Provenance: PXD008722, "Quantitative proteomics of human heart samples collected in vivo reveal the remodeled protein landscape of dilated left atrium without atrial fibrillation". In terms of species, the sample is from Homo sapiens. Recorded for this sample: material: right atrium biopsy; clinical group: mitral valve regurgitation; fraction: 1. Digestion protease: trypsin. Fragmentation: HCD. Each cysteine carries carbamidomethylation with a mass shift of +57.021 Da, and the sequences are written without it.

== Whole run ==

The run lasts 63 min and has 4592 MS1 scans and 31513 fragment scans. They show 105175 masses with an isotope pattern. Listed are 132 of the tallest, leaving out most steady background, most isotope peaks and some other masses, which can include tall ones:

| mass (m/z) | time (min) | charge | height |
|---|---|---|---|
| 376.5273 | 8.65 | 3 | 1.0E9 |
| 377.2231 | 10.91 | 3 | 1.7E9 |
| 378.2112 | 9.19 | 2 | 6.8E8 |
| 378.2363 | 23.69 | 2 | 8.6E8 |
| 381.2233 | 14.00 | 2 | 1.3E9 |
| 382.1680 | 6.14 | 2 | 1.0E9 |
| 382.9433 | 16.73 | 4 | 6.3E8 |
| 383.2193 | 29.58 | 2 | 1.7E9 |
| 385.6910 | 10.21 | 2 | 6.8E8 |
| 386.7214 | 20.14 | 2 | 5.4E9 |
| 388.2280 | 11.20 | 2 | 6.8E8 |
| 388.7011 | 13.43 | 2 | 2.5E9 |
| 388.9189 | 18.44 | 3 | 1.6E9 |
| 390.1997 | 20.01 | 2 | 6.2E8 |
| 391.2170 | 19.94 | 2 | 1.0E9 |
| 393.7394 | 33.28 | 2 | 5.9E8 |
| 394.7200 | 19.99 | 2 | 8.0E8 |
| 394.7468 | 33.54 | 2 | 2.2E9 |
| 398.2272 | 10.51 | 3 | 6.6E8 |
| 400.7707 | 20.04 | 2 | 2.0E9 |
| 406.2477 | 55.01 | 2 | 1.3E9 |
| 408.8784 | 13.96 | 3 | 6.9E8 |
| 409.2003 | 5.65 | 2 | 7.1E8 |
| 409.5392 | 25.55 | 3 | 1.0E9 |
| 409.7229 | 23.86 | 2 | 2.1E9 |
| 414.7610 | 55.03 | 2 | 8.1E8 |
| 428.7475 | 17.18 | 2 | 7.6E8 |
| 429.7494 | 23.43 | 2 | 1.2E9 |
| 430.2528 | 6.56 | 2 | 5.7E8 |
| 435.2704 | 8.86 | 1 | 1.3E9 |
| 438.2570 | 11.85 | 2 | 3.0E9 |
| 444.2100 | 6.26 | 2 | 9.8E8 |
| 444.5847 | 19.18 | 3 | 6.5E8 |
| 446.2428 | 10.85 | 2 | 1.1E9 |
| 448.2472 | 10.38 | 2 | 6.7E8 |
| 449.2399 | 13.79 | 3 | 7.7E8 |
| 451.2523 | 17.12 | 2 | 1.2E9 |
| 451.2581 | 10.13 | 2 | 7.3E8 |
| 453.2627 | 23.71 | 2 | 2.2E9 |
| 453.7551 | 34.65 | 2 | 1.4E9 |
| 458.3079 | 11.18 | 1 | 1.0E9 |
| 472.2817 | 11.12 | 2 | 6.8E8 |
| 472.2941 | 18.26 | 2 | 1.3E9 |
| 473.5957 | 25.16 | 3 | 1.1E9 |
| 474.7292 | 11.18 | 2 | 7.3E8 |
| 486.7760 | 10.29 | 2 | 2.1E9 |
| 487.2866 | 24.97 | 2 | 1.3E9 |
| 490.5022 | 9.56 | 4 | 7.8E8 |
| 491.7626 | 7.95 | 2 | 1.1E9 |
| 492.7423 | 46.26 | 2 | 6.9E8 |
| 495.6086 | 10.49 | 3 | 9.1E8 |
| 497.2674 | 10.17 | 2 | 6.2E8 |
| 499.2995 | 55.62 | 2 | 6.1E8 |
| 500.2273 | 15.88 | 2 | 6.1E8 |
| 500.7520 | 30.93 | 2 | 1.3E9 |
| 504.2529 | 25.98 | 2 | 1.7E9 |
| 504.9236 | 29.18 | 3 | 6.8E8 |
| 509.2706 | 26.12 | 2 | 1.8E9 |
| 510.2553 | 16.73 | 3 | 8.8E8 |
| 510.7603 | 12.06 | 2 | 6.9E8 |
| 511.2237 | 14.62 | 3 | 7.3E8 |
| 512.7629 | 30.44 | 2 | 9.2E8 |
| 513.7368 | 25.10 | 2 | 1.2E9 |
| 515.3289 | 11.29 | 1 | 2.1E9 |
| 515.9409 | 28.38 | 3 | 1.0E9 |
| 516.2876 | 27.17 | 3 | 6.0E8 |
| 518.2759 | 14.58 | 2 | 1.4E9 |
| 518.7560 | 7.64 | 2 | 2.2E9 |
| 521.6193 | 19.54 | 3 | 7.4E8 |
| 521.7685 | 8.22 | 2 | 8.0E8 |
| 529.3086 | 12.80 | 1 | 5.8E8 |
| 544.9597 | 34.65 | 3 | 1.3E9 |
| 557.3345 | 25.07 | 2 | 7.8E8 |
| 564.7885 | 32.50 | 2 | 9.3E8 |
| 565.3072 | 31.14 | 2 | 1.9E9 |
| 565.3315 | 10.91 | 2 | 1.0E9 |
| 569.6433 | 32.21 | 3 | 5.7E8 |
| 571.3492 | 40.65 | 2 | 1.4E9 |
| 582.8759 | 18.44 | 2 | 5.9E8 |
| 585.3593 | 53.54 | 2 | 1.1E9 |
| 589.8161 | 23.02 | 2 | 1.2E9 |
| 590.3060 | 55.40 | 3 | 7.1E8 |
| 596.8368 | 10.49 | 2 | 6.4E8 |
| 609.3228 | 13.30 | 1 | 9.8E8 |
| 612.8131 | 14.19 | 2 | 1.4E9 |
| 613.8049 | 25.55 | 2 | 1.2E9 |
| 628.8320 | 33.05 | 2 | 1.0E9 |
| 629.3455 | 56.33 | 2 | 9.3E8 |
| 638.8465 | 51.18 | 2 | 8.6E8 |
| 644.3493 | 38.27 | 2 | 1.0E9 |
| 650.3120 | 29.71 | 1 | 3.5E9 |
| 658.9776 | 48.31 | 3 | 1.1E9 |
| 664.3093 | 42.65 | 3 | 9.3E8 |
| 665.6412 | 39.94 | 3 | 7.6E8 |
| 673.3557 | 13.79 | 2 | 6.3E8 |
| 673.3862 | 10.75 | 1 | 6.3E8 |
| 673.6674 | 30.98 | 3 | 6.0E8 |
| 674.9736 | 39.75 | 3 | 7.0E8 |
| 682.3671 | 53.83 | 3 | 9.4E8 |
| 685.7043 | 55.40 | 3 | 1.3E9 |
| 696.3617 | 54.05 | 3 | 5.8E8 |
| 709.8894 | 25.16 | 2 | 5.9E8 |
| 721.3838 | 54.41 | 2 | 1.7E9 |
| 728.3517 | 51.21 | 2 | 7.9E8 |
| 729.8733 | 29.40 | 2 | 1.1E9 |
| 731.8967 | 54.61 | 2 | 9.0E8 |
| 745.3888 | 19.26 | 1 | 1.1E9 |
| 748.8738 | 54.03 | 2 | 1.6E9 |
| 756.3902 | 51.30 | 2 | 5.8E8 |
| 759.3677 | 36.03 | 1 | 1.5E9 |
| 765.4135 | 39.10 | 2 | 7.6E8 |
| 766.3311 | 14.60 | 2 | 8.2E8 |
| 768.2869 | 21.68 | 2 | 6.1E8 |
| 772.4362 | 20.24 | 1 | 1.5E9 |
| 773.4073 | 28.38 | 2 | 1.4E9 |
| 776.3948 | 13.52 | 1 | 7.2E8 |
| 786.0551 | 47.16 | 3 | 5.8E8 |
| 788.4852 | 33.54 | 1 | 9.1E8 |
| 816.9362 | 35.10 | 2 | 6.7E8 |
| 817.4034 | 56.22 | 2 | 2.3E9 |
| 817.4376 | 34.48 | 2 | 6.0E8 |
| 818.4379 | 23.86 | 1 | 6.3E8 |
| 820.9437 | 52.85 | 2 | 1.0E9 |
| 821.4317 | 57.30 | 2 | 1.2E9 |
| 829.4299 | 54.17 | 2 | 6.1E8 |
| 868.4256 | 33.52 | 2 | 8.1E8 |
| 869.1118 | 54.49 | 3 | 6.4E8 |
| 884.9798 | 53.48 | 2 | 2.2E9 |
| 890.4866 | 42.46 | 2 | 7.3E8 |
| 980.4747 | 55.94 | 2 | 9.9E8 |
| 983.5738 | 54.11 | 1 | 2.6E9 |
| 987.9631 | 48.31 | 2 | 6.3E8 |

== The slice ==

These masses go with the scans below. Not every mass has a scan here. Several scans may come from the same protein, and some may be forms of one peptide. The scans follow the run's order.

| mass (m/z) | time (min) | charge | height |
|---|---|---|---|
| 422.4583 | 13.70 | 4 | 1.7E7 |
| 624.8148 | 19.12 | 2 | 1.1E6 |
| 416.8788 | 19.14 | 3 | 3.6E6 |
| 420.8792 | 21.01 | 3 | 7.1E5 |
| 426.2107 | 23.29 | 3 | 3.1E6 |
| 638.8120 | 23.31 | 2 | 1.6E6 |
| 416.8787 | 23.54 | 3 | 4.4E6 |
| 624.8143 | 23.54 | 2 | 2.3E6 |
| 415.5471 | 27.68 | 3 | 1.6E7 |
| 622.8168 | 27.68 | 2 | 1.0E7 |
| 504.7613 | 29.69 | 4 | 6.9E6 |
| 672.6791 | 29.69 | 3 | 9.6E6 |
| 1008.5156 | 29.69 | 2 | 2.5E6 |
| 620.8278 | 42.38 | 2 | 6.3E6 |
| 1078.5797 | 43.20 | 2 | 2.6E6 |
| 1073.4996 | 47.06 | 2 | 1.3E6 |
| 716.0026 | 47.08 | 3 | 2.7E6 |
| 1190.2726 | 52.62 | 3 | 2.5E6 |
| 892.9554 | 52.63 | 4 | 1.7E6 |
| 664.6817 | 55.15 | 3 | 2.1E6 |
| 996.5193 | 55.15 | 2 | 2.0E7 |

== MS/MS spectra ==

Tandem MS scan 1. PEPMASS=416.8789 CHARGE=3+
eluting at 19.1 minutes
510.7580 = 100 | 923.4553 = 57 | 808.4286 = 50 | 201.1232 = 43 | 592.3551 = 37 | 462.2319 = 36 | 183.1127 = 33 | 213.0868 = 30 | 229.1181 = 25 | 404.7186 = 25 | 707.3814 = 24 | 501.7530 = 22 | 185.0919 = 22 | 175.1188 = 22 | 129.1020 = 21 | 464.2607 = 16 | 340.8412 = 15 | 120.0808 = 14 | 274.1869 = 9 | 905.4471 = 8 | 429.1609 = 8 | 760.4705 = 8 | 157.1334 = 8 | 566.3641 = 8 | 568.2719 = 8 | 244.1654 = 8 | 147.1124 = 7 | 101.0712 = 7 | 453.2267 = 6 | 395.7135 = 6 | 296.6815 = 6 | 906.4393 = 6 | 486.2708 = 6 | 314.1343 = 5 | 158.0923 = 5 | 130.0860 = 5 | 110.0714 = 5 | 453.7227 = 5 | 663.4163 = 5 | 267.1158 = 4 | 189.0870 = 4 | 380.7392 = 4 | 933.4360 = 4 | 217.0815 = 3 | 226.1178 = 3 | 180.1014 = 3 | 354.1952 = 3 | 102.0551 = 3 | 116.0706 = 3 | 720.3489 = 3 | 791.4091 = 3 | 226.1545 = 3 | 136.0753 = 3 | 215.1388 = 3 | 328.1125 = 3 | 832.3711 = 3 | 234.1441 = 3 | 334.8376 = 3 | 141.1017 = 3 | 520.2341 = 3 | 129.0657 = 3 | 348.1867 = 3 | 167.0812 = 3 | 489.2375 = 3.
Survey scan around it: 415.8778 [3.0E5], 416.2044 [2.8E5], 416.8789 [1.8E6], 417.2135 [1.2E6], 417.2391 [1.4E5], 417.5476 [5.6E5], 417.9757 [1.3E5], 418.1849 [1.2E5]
Leading candidate: LDPDTDKW[Trp->Kynurenin]VR
How sure: fairly confident
From: Titin (TTN, Q8WZ42)
Matched peaks: [(175.1188, "y1"), (274.1869, "y2"), (464.2607, "y3"), (592.3551, "y4"), (296.6815, "y4²⁺"), (707.3814, "y5"), (354.1952, "y5²⁺"), (808.4286, "y6"), (404.7186, "y6²⁺"), (923.4553, "y7"), (462.2319, "y7²⁺"), (510.7580, "y8²⁺"), (340.8412, "y8³⁺"), (568.2719, "y9²⁺"), (229.1181, "b2"), (158.0923, "y1-NH3"), (791.4091, "y6-NH3"), (395.7135, "y6-H2O²⁺"), (905.4471, "y7-H2O"), (453.2267, "y7-H2O²⁺"), (453.7227, "y7-NH3²⁺"), (501.7530, "y8-H2O²⁺"), (201.1232, "a2"), (185.0919, "int(DP-CO)"), (189.0870, "int(DT-CO)"), (213.0868, "int(DP)"), (217.0815, "int(DT)"), (314.1343, "int(PDT)"), (328.1125, "int(DPD)"), (429.1609, "int(DPDT)")]

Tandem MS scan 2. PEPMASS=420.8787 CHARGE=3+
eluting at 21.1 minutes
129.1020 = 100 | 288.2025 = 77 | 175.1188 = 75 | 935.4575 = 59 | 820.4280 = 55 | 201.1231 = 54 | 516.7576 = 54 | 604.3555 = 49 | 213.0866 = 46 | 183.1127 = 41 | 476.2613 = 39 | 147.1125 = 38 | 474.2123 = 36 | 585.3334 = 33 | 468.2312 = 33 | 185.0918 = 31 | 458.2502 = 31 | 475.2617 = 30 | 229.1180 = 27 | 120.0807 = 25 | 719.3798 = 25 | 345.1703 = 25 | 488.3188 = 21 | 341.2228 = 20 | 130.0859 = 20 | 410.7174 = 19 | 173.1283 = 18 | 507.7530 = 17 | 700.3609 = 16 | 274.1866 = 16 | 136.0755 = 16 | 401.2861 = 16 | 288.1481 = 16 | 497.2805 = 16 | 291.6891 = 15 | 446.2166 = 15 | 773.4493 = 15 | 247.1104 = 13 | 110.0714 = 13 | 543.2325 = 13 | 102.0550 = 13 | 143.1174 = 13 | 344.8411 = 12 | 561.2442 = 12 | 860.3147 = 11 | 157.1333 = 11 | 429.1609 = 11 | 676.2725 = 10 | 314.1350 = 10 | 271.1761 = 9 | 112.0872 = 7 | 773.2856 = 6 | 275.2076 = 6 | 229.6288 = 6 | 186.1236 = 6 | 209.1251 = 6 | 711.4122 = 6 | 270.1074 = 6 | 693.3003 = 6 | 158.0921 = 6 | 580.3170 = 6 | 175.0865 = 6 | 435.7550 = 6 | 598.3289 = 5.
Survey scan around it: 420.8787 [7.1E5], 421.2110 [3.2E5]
Against scan 1, the neutral mass is about 12.00 Da heavier. Shared peaks include that scan's b2, y1 and y2. Shifted by that mass, divided by the ion's charge: scan 1's y3 to 476.2613, y4 to 604.3555, y5 to 719.3798, y6 to 820.4280, y6²⁺ to 410.7174.
Leading candidate: LDPDTDKW[Oxidation]VR
How sure: fairly confident
From: Titin (TTN, Q8WZ42)
Matched peaks: [(175.1188, "y1"), (274.1866, "y2"), (476.2613, "y3"), (604.3555, "y4"), (719.3798, "y5"), (820.4280, "y6"), (410.7174, "y6²⁺"), (935.4575, "y7"), (468.2312, "y7²⁺"), (516.7576, "y8²⁺"), (344.8411, "y8³⁺"), (229.1180, "b2"), (158.0921, "y1-NH3"), (458.2502, "y3-H2O"), (507.7530, "y8-H2O²⁺"), (201.1231, "a2"), (314.1350, "int(PDT)"), (429.1609, "int(DPDT)"), (112.0872, "imm R-NH3")]

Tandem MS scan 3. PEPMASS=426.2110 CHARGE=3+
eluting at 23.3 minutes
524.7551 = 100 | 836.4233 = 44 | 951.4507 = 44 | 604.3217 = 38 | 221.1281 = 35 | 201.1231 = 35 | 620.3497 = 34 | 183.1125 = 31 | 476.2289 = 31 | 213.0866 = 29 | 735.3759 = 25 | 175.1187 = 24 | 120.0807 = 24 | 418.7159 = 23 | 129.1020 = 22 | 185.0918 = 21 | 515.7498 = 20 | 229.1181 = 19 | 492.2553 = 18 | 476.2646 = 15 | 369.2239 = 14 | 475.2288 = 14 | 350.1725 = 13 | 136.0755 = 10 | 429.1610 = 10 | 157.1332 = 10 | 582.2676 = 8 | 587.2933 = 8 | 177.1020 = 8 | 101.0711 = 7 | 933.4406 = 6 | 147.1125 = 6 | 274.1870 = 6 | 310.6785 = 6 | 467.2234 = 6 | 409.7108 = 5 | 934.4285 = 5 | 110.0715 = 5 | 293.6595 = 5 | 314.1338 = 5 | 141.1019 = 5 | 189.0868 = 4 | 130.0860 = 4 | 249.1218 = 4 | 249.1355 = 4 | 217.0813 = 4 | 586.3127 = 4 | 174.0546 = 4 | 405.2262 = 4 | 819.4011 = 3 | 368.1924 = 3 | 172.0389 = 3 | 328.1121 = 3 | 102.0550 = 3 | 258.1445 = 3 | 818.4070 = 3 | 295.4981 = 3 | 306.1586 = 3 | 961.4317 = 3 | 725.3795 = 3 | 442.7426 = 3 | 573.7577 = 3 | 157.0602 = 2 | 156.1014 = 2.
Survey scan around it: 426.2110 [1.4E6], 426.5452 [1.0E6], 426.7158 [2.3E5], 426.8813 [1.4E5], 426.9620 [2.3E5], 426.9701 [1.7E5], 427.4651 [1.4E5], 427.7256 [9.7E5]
Against scan 2, this peptide measures about 16.00 Da heavier. The peaks in common include scan 2's b2, y1 and y2. Moved by the same mass, divided by the ion's charge: scan 2's y3 to 492.2553, y4 to 620.3497, y5 to 735.3759, y6 to 836.4233, y6²⁺ to 418.7159.
Leading candidate: LDPDTDKW[Dioxidation]VR
How sure: fairly confident
From: Titin (TTN, Q8WZ42)
Matched peaks: [(175.1187, "y1"), (274.1870, "y2"), (492.2553, "y3"), (620.3497, "y4"), (310.6785, "y4²⁺"), (735.3759, "y5"), (368.1924, "y5²⁺"), (836.4233, "y6"), (418.7159, "y6²⁺"), (951.4507, "y7"), (476.2289, "y7²⁺"), (524.7551, "y8²⁺"), (350.1725, "y8³⁺"), (582.2676, "y9²⁺"), (229.1181, "b2"), (475.2288, "y3-NH3"), (818.4070, "y6-H2O"), (819.4011, "y6-NH3"), (409.7108, "y6-H2O²⁺"), (933.4406, "y7-H2O"), (934.4285, "y7-NH3"), (467.2234, "y7-H2O²⁺"), (515.7498, "y8-H2O²⁺"), (573.7577, "y9-NH3²⁺"), (201.1231, "a2"), (185.0918, "int(DP-CO)"), (189.0868, "int(DT-CO)"), (213.0866, "int(DP)"), (217.0813, "int(DT)"), (314.1338, "int(PDT)"), (328.1121, "int(DPD)"), (429.1610, "int(DPDT)")]

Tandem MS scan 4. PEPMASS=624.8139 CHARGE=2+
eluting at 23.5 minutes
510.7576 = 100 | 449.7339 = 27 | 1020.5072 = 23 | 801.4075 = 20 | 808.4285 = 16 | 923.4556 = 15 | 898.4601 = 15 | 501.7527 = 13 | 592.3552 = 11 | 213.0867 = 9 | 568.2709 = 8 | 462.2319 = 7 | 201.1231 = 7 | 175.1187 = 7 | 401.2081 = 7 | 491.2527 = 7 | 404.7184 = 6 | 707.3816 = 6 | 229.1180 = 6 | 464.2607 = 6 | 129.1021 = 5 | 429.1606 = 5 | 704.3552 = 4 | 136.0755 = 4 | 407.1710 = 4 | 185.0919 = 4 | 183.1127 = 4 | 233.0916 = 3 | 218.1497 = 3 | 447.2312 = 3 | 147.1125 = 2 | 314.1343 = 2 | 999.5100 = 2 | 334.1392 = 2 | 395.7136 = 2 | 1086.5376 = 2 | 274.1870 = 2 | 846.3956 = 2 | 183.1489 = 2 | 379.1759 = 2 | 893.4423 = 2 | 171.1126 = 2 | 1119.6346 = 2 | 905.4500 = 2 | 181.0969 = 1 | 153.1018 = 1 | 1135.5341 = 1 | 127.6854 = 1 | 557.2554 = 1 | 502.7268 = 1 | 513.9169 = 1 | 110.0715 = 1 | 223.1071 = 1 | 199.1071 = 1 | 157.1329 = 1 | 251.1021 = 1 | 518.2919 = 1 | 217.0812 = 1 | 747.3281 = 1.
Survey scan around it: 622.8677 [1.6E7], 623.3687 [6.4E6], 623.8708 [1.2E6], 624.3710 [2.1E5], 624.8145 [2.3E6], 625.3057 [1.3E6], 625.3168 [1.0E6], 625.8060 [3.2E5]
Same neutral mass as scan 1, at another charge, but 4 min later. The peaks in common include scan 1's y4, y5, y6, y6²⁺, y7, y7²⁺, y8²⁺ and y9²⁺.
Leading candidate: LDPDTDKW[Trp->Kynurenin]VR
How sure: fairly confident
From: Titin (TTN, Q8WZ42)
Matched peaks: [(175.1187, "y1"), (274.1870, "y2"), (464.2607, "y3"), (592.3552, "y4"), (707.3816, "y5"), (808.4285, "y6"), (404.7184, "y6²⁺"), (923.4556, "y7"), (462.2319, "y7²⁺"), (1020.5072, "y8"), (510.7576, "y8²⁺"), (1135.5341, "y9"), (568.2709, "y9²⁺"), (229.1180, "b2"), (447.2312, "y3-NH3"), (395.7136, "y6-H2O²⁺"), (905.4500, "y7-H2O"), (501.7527, "y8-H2O²⁺"), (201.1231, "a2"), (185.0919, "int(DP-CO)"), (213.0867, "int(DP)"), (217.0812, "int(DT)"), (314.1343, "int(PDT)"), (429.1606, "int(DPDT)"), (557.2554, "int(PDTDK)"), (747.3281, "int(PDTDKW[Trp->Kynurenin])")]

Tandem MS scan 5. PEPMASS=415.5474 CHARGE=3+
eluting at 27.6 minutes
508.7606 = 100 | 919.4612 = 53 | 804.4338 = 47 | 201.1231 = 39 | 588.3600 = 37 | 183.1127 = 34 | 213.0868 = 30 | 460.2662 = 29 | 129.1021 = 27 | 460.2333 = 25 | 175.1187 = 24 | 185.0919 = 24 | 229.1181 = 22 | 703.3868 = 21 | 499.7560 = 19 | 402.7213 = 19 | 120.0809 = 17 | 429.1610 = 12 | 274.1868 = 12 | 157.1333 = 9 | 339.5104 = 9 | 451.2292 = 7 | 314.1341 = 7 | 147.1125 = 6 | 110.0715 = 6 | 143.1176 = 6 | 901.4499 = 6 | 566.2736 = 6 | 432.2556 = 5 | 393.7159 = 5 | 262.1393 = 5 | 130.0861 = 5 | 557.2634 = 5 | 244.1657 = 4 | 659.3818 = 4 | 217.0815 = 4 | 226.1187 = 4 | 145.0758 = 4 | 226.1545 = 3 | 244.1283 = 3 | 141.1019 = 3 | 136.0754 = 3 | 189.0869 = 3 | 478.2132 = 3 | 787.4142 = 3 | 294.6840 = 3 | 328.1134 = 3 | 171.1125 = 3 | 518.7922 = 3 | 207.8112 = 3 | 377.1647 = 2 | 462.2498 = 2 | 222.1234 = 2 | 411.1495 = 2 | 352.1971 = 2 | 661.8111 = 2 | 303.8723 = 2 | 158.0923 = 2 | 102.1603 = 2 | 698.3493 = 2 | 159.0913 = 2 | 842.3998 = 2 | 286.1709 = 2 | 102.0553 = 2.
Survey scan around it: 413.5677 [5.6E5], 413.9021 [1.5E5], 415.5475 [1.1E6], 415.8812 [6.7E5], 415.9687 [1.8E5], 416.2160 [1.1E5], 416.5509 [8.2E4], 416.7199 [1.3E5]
Against scan 4, the neutral mass is about 3.99 Da lighter. Shared peaks include that scan's b2, y1 and y2. Shifted by that mass, divided by the ion's charge: scan 4's y3 to 460.2662, y4 to 588.3600, y5 to 703.3868, y6 to 804.4338, y6²⁺ to 402.7213.
Leading candidate: LDPDTDKWVR
How sure: confident
From: Titin (TTN, Q8WZ42)
Matched peaks: [(175.1187, "y1"), (274.1868, "y2"), (460.2662, "y3"), (588.3600, "y4"), (294.6840, "y4²⁺"), (703.3868, "y5"), (352.1971, "y5²⁺"), (804.4338, "y6"), (402.7213, "y6²⁺"), (919.4612, "y7"), (460.2333, "y7²⁺"), (508.7606, "y8²⁺"), (339.5104, "y8³⁺"), (566.2736, "y9²⁺"), (229.1181, "b2"), (158.0923, "y1-NH3"), (222.1234, "y3-NH3²⁺"), (286.1709, "y4-NH3²⁺"), (787.4142, "y6-NH3"), (393.7159, "y6-H2O²⁺"), (901.4499, "y7-H2O"), (451.2292, "y7-H2O²⁺"), (499.7560, "y8-H2O²⁺"), (557.2634, "y9-H2O²⁺"), (201.1231, "a2"), (185.0919, "int(DP-CO)"), (189.0869, "int(DT-CO)"), (213.0868, "int(DP)"), (217.0815, "int(DT)"), (244.1283, "int(DK)"), (314.1341, "int(PDT)"), (328.1134, "int(DPD)"), (429.1610, "int(DPDT)"), (159.0913, "imm W")]

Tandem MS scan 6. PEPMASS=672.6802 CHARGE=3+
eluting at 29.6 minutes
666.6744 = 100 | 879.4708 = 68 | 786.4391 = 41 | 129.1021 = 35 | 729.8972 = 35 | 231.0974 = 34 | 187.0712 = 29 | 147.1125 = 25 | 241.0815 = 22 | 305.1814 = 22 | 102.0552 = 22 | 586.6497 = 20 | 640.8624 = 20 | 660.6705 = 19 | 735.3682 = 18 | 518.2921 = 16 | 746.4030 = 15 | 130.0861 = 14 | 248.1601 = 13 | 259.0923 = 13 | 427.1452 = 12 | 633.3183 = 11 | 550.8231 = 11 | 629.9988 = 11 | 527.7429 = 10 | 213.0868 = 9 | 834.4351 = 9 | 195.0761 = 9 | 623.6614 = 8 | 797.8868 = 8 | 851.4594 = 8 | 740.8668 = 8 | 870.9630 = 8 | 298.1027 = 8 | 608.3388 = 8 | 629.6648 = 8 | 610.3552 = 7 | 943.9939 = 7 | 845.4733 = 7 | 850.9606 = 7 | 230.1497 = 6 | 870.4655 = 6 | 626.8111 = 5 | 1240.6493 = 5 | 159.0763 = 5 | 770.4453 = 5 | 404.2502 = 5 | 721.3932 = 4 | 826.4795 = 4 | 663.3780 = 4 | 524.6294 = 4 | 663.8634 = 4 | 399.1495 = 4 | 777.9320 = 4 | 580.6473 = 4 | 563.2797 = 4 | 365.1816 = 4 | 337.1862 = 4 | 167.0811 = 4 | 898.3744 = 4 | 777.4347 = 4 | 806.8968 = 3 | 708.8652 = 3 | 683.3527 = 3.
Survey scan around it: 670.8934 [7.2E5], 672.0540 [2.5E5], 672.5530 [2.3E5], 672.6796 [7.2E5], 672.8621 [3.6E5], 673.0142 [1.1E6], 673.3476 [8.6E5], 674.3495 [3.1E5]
Leading candidate: EEGELDKDRVVIDNVGTK
How sure: confident
From: Titin (TTN, Q8WZ42)
Matched peaks: [(147.1125, "y1"), (248.1601, "y2"), (305.1814, "y3"), (404.2502, "y4"), (518.2921, "y5"), (633.3183, "y6"), (746.4030, "y7"), (845.4733, "y8"), (550.8231, "y10²⁺"), (608.3388, "y11²⁺"), (729.8972, "y13²⁺"), (786.4391, "y14²⁺"), (850.9606, "y15²⁺"), (879.4708, "y16²⁺"), (586.6497, "y16³⁺"), (943.9939, "y17²⁺"), (629.6648, "y17³⁺"), (259.0923, "b2"), (806.8968, "b14²⁺"), (129.1021, "y1-H2O"), (130.0861, "y1-NH3"), (230.1497, "y2-H2O"), (663.3780, "y12-H2O²⁺"), (777.4347, "y14-H2O²⁺"), (777.9320, "y14-NH3²⁺"), (870.4655, "y16-H2O²⁺"), (870.9630, "y16-NH3²⁺"), (241.0815, "b2-H2O"), (298.1027, "b3-H2O"), (427.1452, "b4-H2O"), (898.3744, "b8-H2O"), (527.7429, "b9-H2O²⁺"), (626.8111, "b11-H2O²⁺"), (683.3527, "b12-H2O²⁺"), (740.8668, "b13-H2O²⁺"), (797.8868, "b14-H2O²⁺"), (102.0552, "a1"), (231.0974, "a2"), (666.6744, "precursor-H2O³⁺"), (159.0763, "int(GT)"), (187.0712, "int(EG)"), (629.9988, "y17³⁺ isotope"), (851.4594, "y15²⁺ isotope")]

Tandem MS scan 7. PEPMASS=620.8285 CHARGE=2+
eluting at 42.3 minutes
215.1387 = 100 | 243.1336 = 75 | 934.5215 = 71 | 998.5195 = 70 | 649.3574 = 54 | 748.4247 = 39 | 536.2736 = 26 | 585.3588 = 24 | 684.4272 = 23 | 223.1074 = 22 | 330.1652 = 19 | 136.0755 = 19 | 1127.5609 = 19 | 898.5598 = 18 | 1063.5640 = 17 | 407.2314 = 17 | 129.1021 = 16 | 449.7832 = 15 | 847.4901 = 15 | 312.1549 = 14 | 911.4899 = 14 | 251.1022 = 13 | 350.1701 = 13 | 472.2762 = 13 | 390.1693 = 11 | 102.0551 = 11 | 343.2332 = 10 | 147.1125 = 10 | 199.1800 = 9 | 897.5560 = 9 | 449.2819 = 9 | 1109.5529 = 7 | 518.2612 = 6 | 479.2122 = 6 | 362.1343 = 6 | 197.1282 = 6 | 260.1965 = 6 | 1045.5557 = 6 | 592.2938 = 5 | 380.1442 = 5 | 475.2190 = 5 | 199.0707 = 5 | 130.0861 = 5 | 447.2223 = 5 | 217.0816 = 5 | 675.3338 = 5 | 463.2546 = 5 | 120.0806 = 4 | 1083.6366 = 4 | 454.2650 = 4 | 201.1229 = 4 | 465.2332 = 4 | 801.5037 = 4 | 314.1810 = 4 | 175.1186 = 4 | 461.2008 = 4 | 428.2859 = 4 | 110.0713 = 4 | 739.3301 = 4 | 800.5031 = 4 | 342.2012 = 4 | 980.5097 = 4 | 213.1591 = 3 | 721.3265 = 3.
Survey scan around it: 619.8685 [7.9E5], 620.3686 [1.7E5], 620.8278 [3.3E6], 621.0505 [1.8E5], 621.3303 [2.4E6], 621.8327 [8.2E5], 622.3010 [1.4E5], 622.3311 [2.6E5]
Leading candidate: IESYVIEM[Oxidation]LK
How sure: confident
From: Titin (TTN, Q8WZ42)
Matched peaks: [(147.1125, "y1"), (260.1965, "y2"), (407.2314, "y3"), (536.2736, "y4"), (649.3574, "y5"), (748.4247, "y6"), (911.4899, "y7"), (998.5195, "y8"), (1127.5609, "y9"), (243.1336, "b2"), (330.1652, "b3"), (592.2938, "b5"), (129.1021, "y1-H2O"), (130.0861, "y1-NH3"), (343.2332, "y3-CH4SO"), (472.2762, "y4-CH4SO"), (518.2612, "y4-H2O"), (585.3588, "y5-CH4SO"), (684.4272, "y6-CH4SO"), (847.4901, "y7-CH4SO"), (934.5215, "y8-CH4SO"), (980.5097, "y8-H2O"), (1063.5640, "y9-CH4SO"), (1109.5529, "y9-H2O"), (312.1549, "b3-H2O"), (475.2190, "b4-H2O"), (215.1387, "a2"), (199.0707, "int(ES-H2O)"), (213.1591, "int(VI)"), (217.0816, "int(ES)"), (223.1074, "int(SY-CO)"), (251.1022, "int(SY)"), (342.2012, "int(VIE)"), (350.1701, "int(SYV)"), (362.1343, "int(ESY-H2O)"), (380.1442, "int(ESY)"), (390.1693, "int(IEM[Oxidation])"), (463.2546, "int(SYVI)"), (479.2122, "int(ESYV)"), (102.0551, "imm E"), (136.0755, "imm Y")]

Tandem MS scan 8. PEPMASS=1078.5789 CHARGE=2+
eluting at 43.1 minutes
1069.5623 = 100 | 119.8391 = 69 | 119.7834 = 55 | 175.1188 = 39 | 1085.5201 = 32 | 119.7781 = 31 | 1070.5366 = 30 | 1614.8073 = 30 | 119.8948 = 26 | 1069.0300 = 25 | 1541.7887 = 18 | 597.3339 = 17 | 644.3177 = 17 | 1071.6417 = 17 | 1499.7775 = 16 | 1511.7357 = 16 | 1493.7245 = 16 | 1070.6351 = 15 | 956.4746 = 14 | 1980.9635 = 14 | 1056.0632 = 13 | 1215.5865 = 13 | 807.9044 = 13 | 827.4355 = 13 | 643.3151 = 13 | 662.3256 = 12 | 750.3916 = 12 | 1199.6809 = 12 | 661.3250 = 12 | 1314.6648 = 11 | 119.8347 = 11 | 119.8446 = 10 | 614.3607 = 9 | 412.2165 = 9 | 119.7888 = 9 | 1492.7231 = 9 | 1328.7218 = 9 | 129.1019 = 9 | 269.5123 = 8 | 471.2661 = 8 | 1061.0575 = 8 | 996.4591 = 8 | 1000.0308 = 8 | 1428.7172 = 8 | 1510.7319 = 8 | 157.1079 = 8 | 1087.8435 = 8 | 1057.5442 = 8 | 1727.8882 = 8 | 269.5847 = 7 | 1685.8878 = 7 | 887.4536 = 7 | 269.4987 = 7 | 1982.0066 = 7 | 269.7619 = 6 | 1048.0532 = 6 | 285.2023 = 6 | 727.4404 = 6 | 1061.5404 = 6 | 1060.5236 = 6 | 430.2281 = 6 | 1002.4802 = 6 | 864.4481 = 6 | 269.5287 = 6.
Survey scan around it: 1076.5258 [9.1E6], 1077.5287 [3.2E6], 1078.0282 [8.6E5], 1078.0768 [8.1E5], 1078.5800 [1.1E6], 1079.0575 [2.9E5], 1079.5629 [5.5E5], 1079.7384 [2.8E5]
Leading candidate: RKGEVQEEEPFVLPLTQR with an M+1 precursor
How sure: confident
From: Titin (TTN, Q8WZ42)
Matched peaks: [(175.1188, "y1"), (614.3607, "y5"), (727.4404, "y6"), (1070.6351, "y9"), (1199.6809, "y10"), (1328.7218, "y11"), (1000.0308, "y17²⁺"), (285.2023, "b2"), (471.2661, "b4"), (827.4355, "b7"), (956.4746, "b8"), (1085.5201, "b9"), (1428.7172, "b12"), (1541.7887, "b13"), (157.1079, "y1-H2O"), (597.3339, "y5-NH3"), (1982.0066, "y17-NH3"), (1069.5623, "precursor-NH3²⁺"), (1071.6417, "y9 isotope")]

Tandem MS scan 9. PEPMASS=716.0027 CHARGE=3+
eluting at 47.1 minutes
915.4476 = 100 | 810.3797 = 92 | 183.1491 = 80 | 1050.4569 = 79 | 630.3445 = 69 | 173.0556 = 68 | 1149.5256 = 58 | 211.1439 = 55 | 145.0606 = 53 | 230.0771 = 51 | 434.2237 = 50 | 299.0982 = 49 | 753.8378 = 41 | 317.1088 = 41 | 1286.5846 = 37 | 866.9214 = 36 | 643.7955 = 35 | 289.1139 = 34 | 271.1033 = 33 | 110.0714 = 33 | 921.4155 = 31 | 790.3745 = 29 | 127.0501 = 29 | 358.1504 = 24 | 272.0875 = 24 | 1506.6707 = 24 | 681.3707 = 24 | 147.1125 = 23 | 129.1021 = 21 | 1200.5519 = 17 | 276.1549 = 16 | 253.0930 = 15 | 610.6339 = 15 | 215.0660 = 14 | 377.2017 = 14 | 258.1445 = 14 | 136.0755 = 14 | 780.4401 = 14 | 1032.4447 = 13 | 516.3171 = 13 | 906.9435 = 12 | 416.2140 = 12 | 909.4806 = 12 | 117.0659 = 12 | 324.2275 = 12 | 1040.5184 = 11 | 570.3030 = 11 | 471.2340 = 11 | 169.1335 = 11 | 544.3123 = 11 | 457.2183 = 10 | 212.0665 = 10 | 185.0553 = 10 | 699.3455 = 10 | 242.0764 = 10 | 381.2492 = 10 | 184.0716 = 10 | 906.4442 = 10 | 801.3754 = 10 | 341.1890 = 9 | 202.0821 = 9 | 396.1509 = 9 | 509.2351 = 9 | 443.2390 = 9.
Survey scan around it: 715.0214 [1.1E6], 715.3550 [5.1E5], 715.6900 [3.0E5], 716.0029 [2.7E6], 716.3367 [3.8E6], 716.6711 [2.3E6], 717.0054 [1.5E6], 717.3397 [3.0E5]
Leading candidate: N[Deamidated]GGSPIIGYHVEMCPVGTEK
How sure: confident
From: Titin (TTN, Q8WZ42)
Matched peaks: [(147.1125, "y1"), (276.1549, "y2"), (377.2017, "y3"), (434.2237, "y4"), (630.3445, "y6"), (790.3745, "y7"), (921.4155, "y8"), (1050.4569, "y9"), (1149.5256, "y10"), (1286.5846, "y11"), (643.7955, "y11²⁺"), (1506.6707, "y13"), (753.8378, "y13²⁺"), (810.3797, "y14²⁺"), (866.9214, "y15²⁺"), (915.4476, "y16²⁺"), (173.0556, "b2"), (230.0771, "b3"), (317.1088, "b4"), (129.1021, "y1-H2O"), (258.1445, "y2-H2O"), (416.2140, "y4-H2O"), (1032.4447, "y9-H2O"), (801.3754, "y14-H2O²⁺"), (906.4442, "y16-H2O²⁺"), (906.9435, "y16-NH3²⁺"), (212.0665, "b3-H2O"), (299.0982, "b4-H2O"), (396.1509, "b5-H2O"), (509.2351, "b6-H2O"), (145.0606, "a2"), (202.0821, "a3"), (289.1139, "a4"), (183.1491, "int(PI-CO)"), (211.1439, "int(PI)"), (324.2275, "int(PII)"), (358.1504, "int(GYH)"), (381.2492, "int(PIIG)"), (457.2183, "int(GYHV)"), (471.2340, "int(IGYH)"), (544.3123, "int(PIIGY)"), (681.3707, "int(PIIGYH)"), (110.0714, "imm H"), (136.0755, "imm Y")]

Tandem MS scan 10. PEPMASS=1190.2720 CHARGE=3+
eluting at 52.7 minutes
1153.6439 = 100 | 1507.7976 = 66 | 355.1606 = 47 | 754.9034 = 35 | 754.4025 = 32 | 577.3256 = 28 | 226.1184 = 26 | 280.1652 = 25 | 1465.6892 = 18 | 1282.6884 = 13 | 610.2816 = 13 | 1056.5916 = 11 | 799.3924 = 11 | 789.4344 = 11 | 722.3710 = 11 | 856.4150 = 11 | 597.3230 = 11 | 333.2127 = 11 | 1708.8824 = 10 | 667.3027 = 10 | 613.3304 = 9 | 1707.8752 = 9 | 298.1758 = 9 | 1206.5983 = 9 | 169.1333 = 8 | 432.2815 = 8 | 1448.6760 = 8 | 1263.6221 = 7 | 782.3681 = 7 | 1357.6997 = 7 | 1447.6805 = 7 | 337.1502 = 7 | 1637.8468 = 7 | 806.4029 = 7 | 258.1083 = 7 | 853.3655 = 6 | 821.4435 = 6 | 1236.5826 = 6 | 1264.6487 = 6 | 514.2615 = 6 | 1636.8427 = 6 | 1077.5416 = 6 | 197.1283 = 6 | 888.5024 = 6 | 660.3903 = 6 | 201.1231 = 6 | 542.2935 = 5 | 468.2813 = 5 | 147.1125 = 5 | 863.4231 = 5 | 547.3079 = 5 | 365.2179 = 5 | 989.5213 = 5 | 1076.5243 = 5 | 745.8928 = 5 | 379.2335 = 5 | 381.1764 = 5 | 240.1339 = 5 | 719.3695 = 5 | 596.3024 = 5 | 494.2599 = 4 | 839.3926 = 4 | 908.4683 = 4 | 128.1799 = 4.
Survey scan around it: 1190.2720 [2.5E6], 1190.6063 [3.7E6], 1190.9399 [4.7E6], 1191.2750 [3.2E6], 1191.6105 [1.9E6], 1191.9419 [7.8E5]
Leading candidate: VSAVNAAGEGPPGETQPVTVAEPQEPPAVELDVSVK
How sure: confident
From: Titin (TTN, Q8WZ42)
Matched peaks: [(147.1125, "y1"), (333.2127, "y3"), (432.2815, "y4"), (547.3079, "y5"), (660.3903, "y6"), (789.4344, "y7"), (888.5024, "y8"), (1056.5916, "y10"), (1153.6439, "y11"), (577.3256, "y11²⁺"), (1282.6884, "y12"), (1507.7976, "y14"), (754.4025, "y14²⁺"), (1636.8427, "y15"), (1707.8752, "y16"), (542.2935, "b6"), (613.3304, "b7"), (799.3924, "b9"), (856.4150, "b10"), (1236.5826, "b14"), (1465.6892, "b16"), (745.8928, "y14-NH3²⁺"), (240.1339, "b3-H2O"), (596.3024, "b7-NH3"), (782.3681, "b9-NH3"), (839.3926, "b10-NH3"), (1447.6805, "b16-H2O"), (169.1333, "int(PV-CO)"), (197.1283, "int(PV)"), (201.1231, "int(VT)"), (226.1184, "int(QP)"), (258.1083, "int(QE)"), (280.1652, "int(PVT-H2O)"), (298.1758, "int(PVT)"), (337.1502, "int(EPQ-H2O)"), (355.1606, "int(EPQ)"), (365.2179, "int(PPAV)"), (381.1764, "int(EGPP)"), (468.2813, "int(PVTVA)"), (494.2599, "int(PPAVE)"), (597.3230, "int(PVTVAE)"), (610.2816, "int(PPGETQ)"), (754.9034, "y14²⁺ isotope"), (1448.6760, "b16-H2O isotope"), (1637.8468, "y15 isotope"), (1708.8824, "y16 isotope")]

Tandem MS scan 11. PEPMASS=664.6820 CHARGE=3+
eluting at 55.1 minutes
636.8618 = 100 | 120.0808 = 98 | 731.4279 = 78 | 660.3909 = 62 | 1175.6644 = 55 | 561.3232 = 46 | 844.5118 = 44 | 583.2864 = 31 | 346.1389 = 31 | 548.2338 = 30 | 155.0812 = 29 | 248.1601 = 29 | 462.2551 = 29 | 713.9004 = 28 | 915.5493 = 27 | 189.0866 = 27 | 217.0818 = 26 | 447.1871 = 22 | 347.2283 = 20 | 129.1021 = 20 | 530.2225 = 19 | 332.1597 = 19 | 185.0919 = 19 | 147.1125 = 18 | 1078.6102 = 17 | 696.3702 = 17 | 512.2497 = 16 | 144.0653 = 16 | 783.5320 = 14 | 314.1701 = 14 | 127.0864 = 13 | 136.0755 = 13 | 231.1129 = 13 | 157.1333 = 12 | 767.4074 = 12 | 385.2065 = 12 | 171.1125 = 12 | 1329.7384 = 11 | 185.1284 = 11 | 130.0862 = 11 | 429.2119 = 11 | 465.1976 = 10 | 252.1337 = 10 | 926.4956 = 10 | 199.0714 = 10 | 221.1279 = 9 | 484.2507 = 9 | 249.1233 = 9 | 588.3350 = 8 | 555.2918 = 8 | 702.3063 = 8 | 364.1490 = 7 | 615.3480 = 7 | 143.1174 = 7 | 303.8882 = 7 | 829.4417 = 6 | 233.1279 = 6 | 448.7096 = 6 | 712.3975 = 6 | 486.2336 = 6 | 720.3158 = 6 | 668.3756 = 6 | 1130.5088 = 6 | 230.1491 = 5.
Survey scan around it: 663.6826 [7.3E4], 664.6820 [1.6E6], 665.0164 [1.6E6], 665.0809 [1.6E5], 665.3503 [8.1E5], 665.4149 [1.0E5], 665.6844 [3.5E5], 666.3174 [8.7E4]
Leading candidate: DTFTTPGPPYALAVVDVTK
How sure: confident
From: Titin (TTN, Q8WZ42)
Matched peaks: [(147.1125, "y1"), (248.1601, "y2"), (347.2283, "y3"), (462.2551, "y4"), (561.3232, "y5"), (660.3909, "y6"), (731.4279, "y7"), (844.5118, "y8"), (915.5493, "y9"), (1078.6102, "y10"), (1175.6644, "y11"), (588.3350, "y11²⁺"), (636.8618, "y12²⁺"), (1329.7384, "y13"), (713.9004, "y14²⁺"), (217.0818, "b2"), (364.1490, "b3"), (465.1976, "b4"), (720.3158, "b7"), (129.1021, "y1-H2O"), (130.0862, "y1-NH3"), (230.1491, "y2-H2O"), (199.0714, "b2-H2O"), (346.1389, "b3-H2O"), (447.1871, "b4-H2O"), (548.2338, "b5-H2O"), (702.3063, "b7-H2O"), (1130.5088, "b11-H2O"), (189.0866, "a2"), (127.0864, "int(PG-CO)"), (143.1174, "int(AV-CO)"), (155.0812, "int(PG)"), (157.1333, "int(AL-CO)"), (171.1125, "int(AV)"), (185.1284, "int(AL)"), (221.1279, "int(TF-CO)"), (231.1129, "int(TF-H2O)"), (249.1233, "int(TF)"), (252.1337, "int(PGP)"), (314.1701, "int(VVD)"), (332.1597, "int(PYA)"), (385.2065, "int(AVVD)"), (429.2119, "int(PPYA)"), (512.2497, "int(PGPPY)"), (583.2864, "int(PGPPYA)"), (615.3480, "int(PYALAV)"), (120.0808, "imm F"), (136.0755, "imm Y")]

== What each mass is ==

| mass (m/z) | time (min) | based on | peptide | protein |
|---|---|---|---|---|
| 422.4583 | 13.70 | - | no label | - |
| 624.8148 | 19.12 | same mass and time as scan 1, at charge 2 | LDPDTDKW[Trp->Kynurenin]VR | TTN |
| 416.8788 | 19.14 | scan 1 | LDPDTDKW[Trp->Kynurenin]VR | TTN |
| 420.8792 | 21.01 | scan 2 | LDPDTDKW[Oxidation]VR | TTN |
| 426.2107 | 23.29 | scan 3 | LDPDTDKW[Dioxidation]VR | TTN |
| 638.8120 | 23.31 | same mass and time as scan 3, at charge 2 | LDPDTDKW[Dioxidation]VR | TTN |
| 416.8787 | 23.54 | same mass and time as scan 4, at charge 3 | LDPDTDKW[Trp->Kynurenin]VR | TTN |
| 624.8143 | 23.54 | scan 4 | LDPDTDKW[Trp->Kynurenin]VR | TTN |
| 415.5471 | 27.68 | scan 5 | LDPDTDKWVR | TTN |
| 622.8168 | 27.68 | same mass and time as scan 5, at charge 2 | LDPDTDKWVR | TTN |
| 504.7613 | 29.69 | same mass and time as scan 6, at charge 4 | EEGELDKDRVVIDNVGTK | TTN |
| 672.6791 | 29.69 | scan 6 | EEGELDKDRVVIDNVGTK | TTN |
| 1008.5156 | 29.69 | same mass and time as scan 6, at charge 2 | EEGELDKDRVVIDNVGTK | TTN |
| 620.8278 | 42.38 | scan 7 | IESYVIEM[Oxidation]LK | TTN |
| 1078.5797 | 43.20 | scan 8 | RKGEVQEEEPFVLPLTQR with an M+1 precursor | TTN |
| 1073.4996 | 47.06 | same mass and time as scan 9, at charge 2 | N[Deamidated]GGSPIIGYHVEMCPVGTEK | TTN |
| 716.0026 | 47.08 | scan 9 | N[Deamidated]GGSPIIGYHVEMCPVGTEK | TTN |
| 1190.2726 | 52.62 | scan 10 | VSAVNAAGEGPPGETQPVTVAEPQEPPAVELDVSVK | TTN |
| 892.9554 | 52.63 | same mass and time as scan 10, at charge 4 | VSAVNAAGEGPPGETQPVTVAEPQEPPAVELDVSVK | TTN |
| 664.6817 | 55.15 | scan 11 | DTFTTPGPPYALAVVDVTK | TTN |
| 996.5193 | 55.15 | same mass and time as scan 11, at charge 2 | DTFTTPGPPYALAVVDVTK | TTN |

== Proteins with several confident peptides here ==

- Scans 1, 2, 3, 4, 5, 6, 7, 8, 9, 10 and 11: 7 peptides of Titin (TTN, Q8WZ42). These scans cover residues 14849-14858, 14942-14951, 15106-15124, 15238-15257, 15663-15680, 16003-16038 and 16068-16085 of its 34350 residues.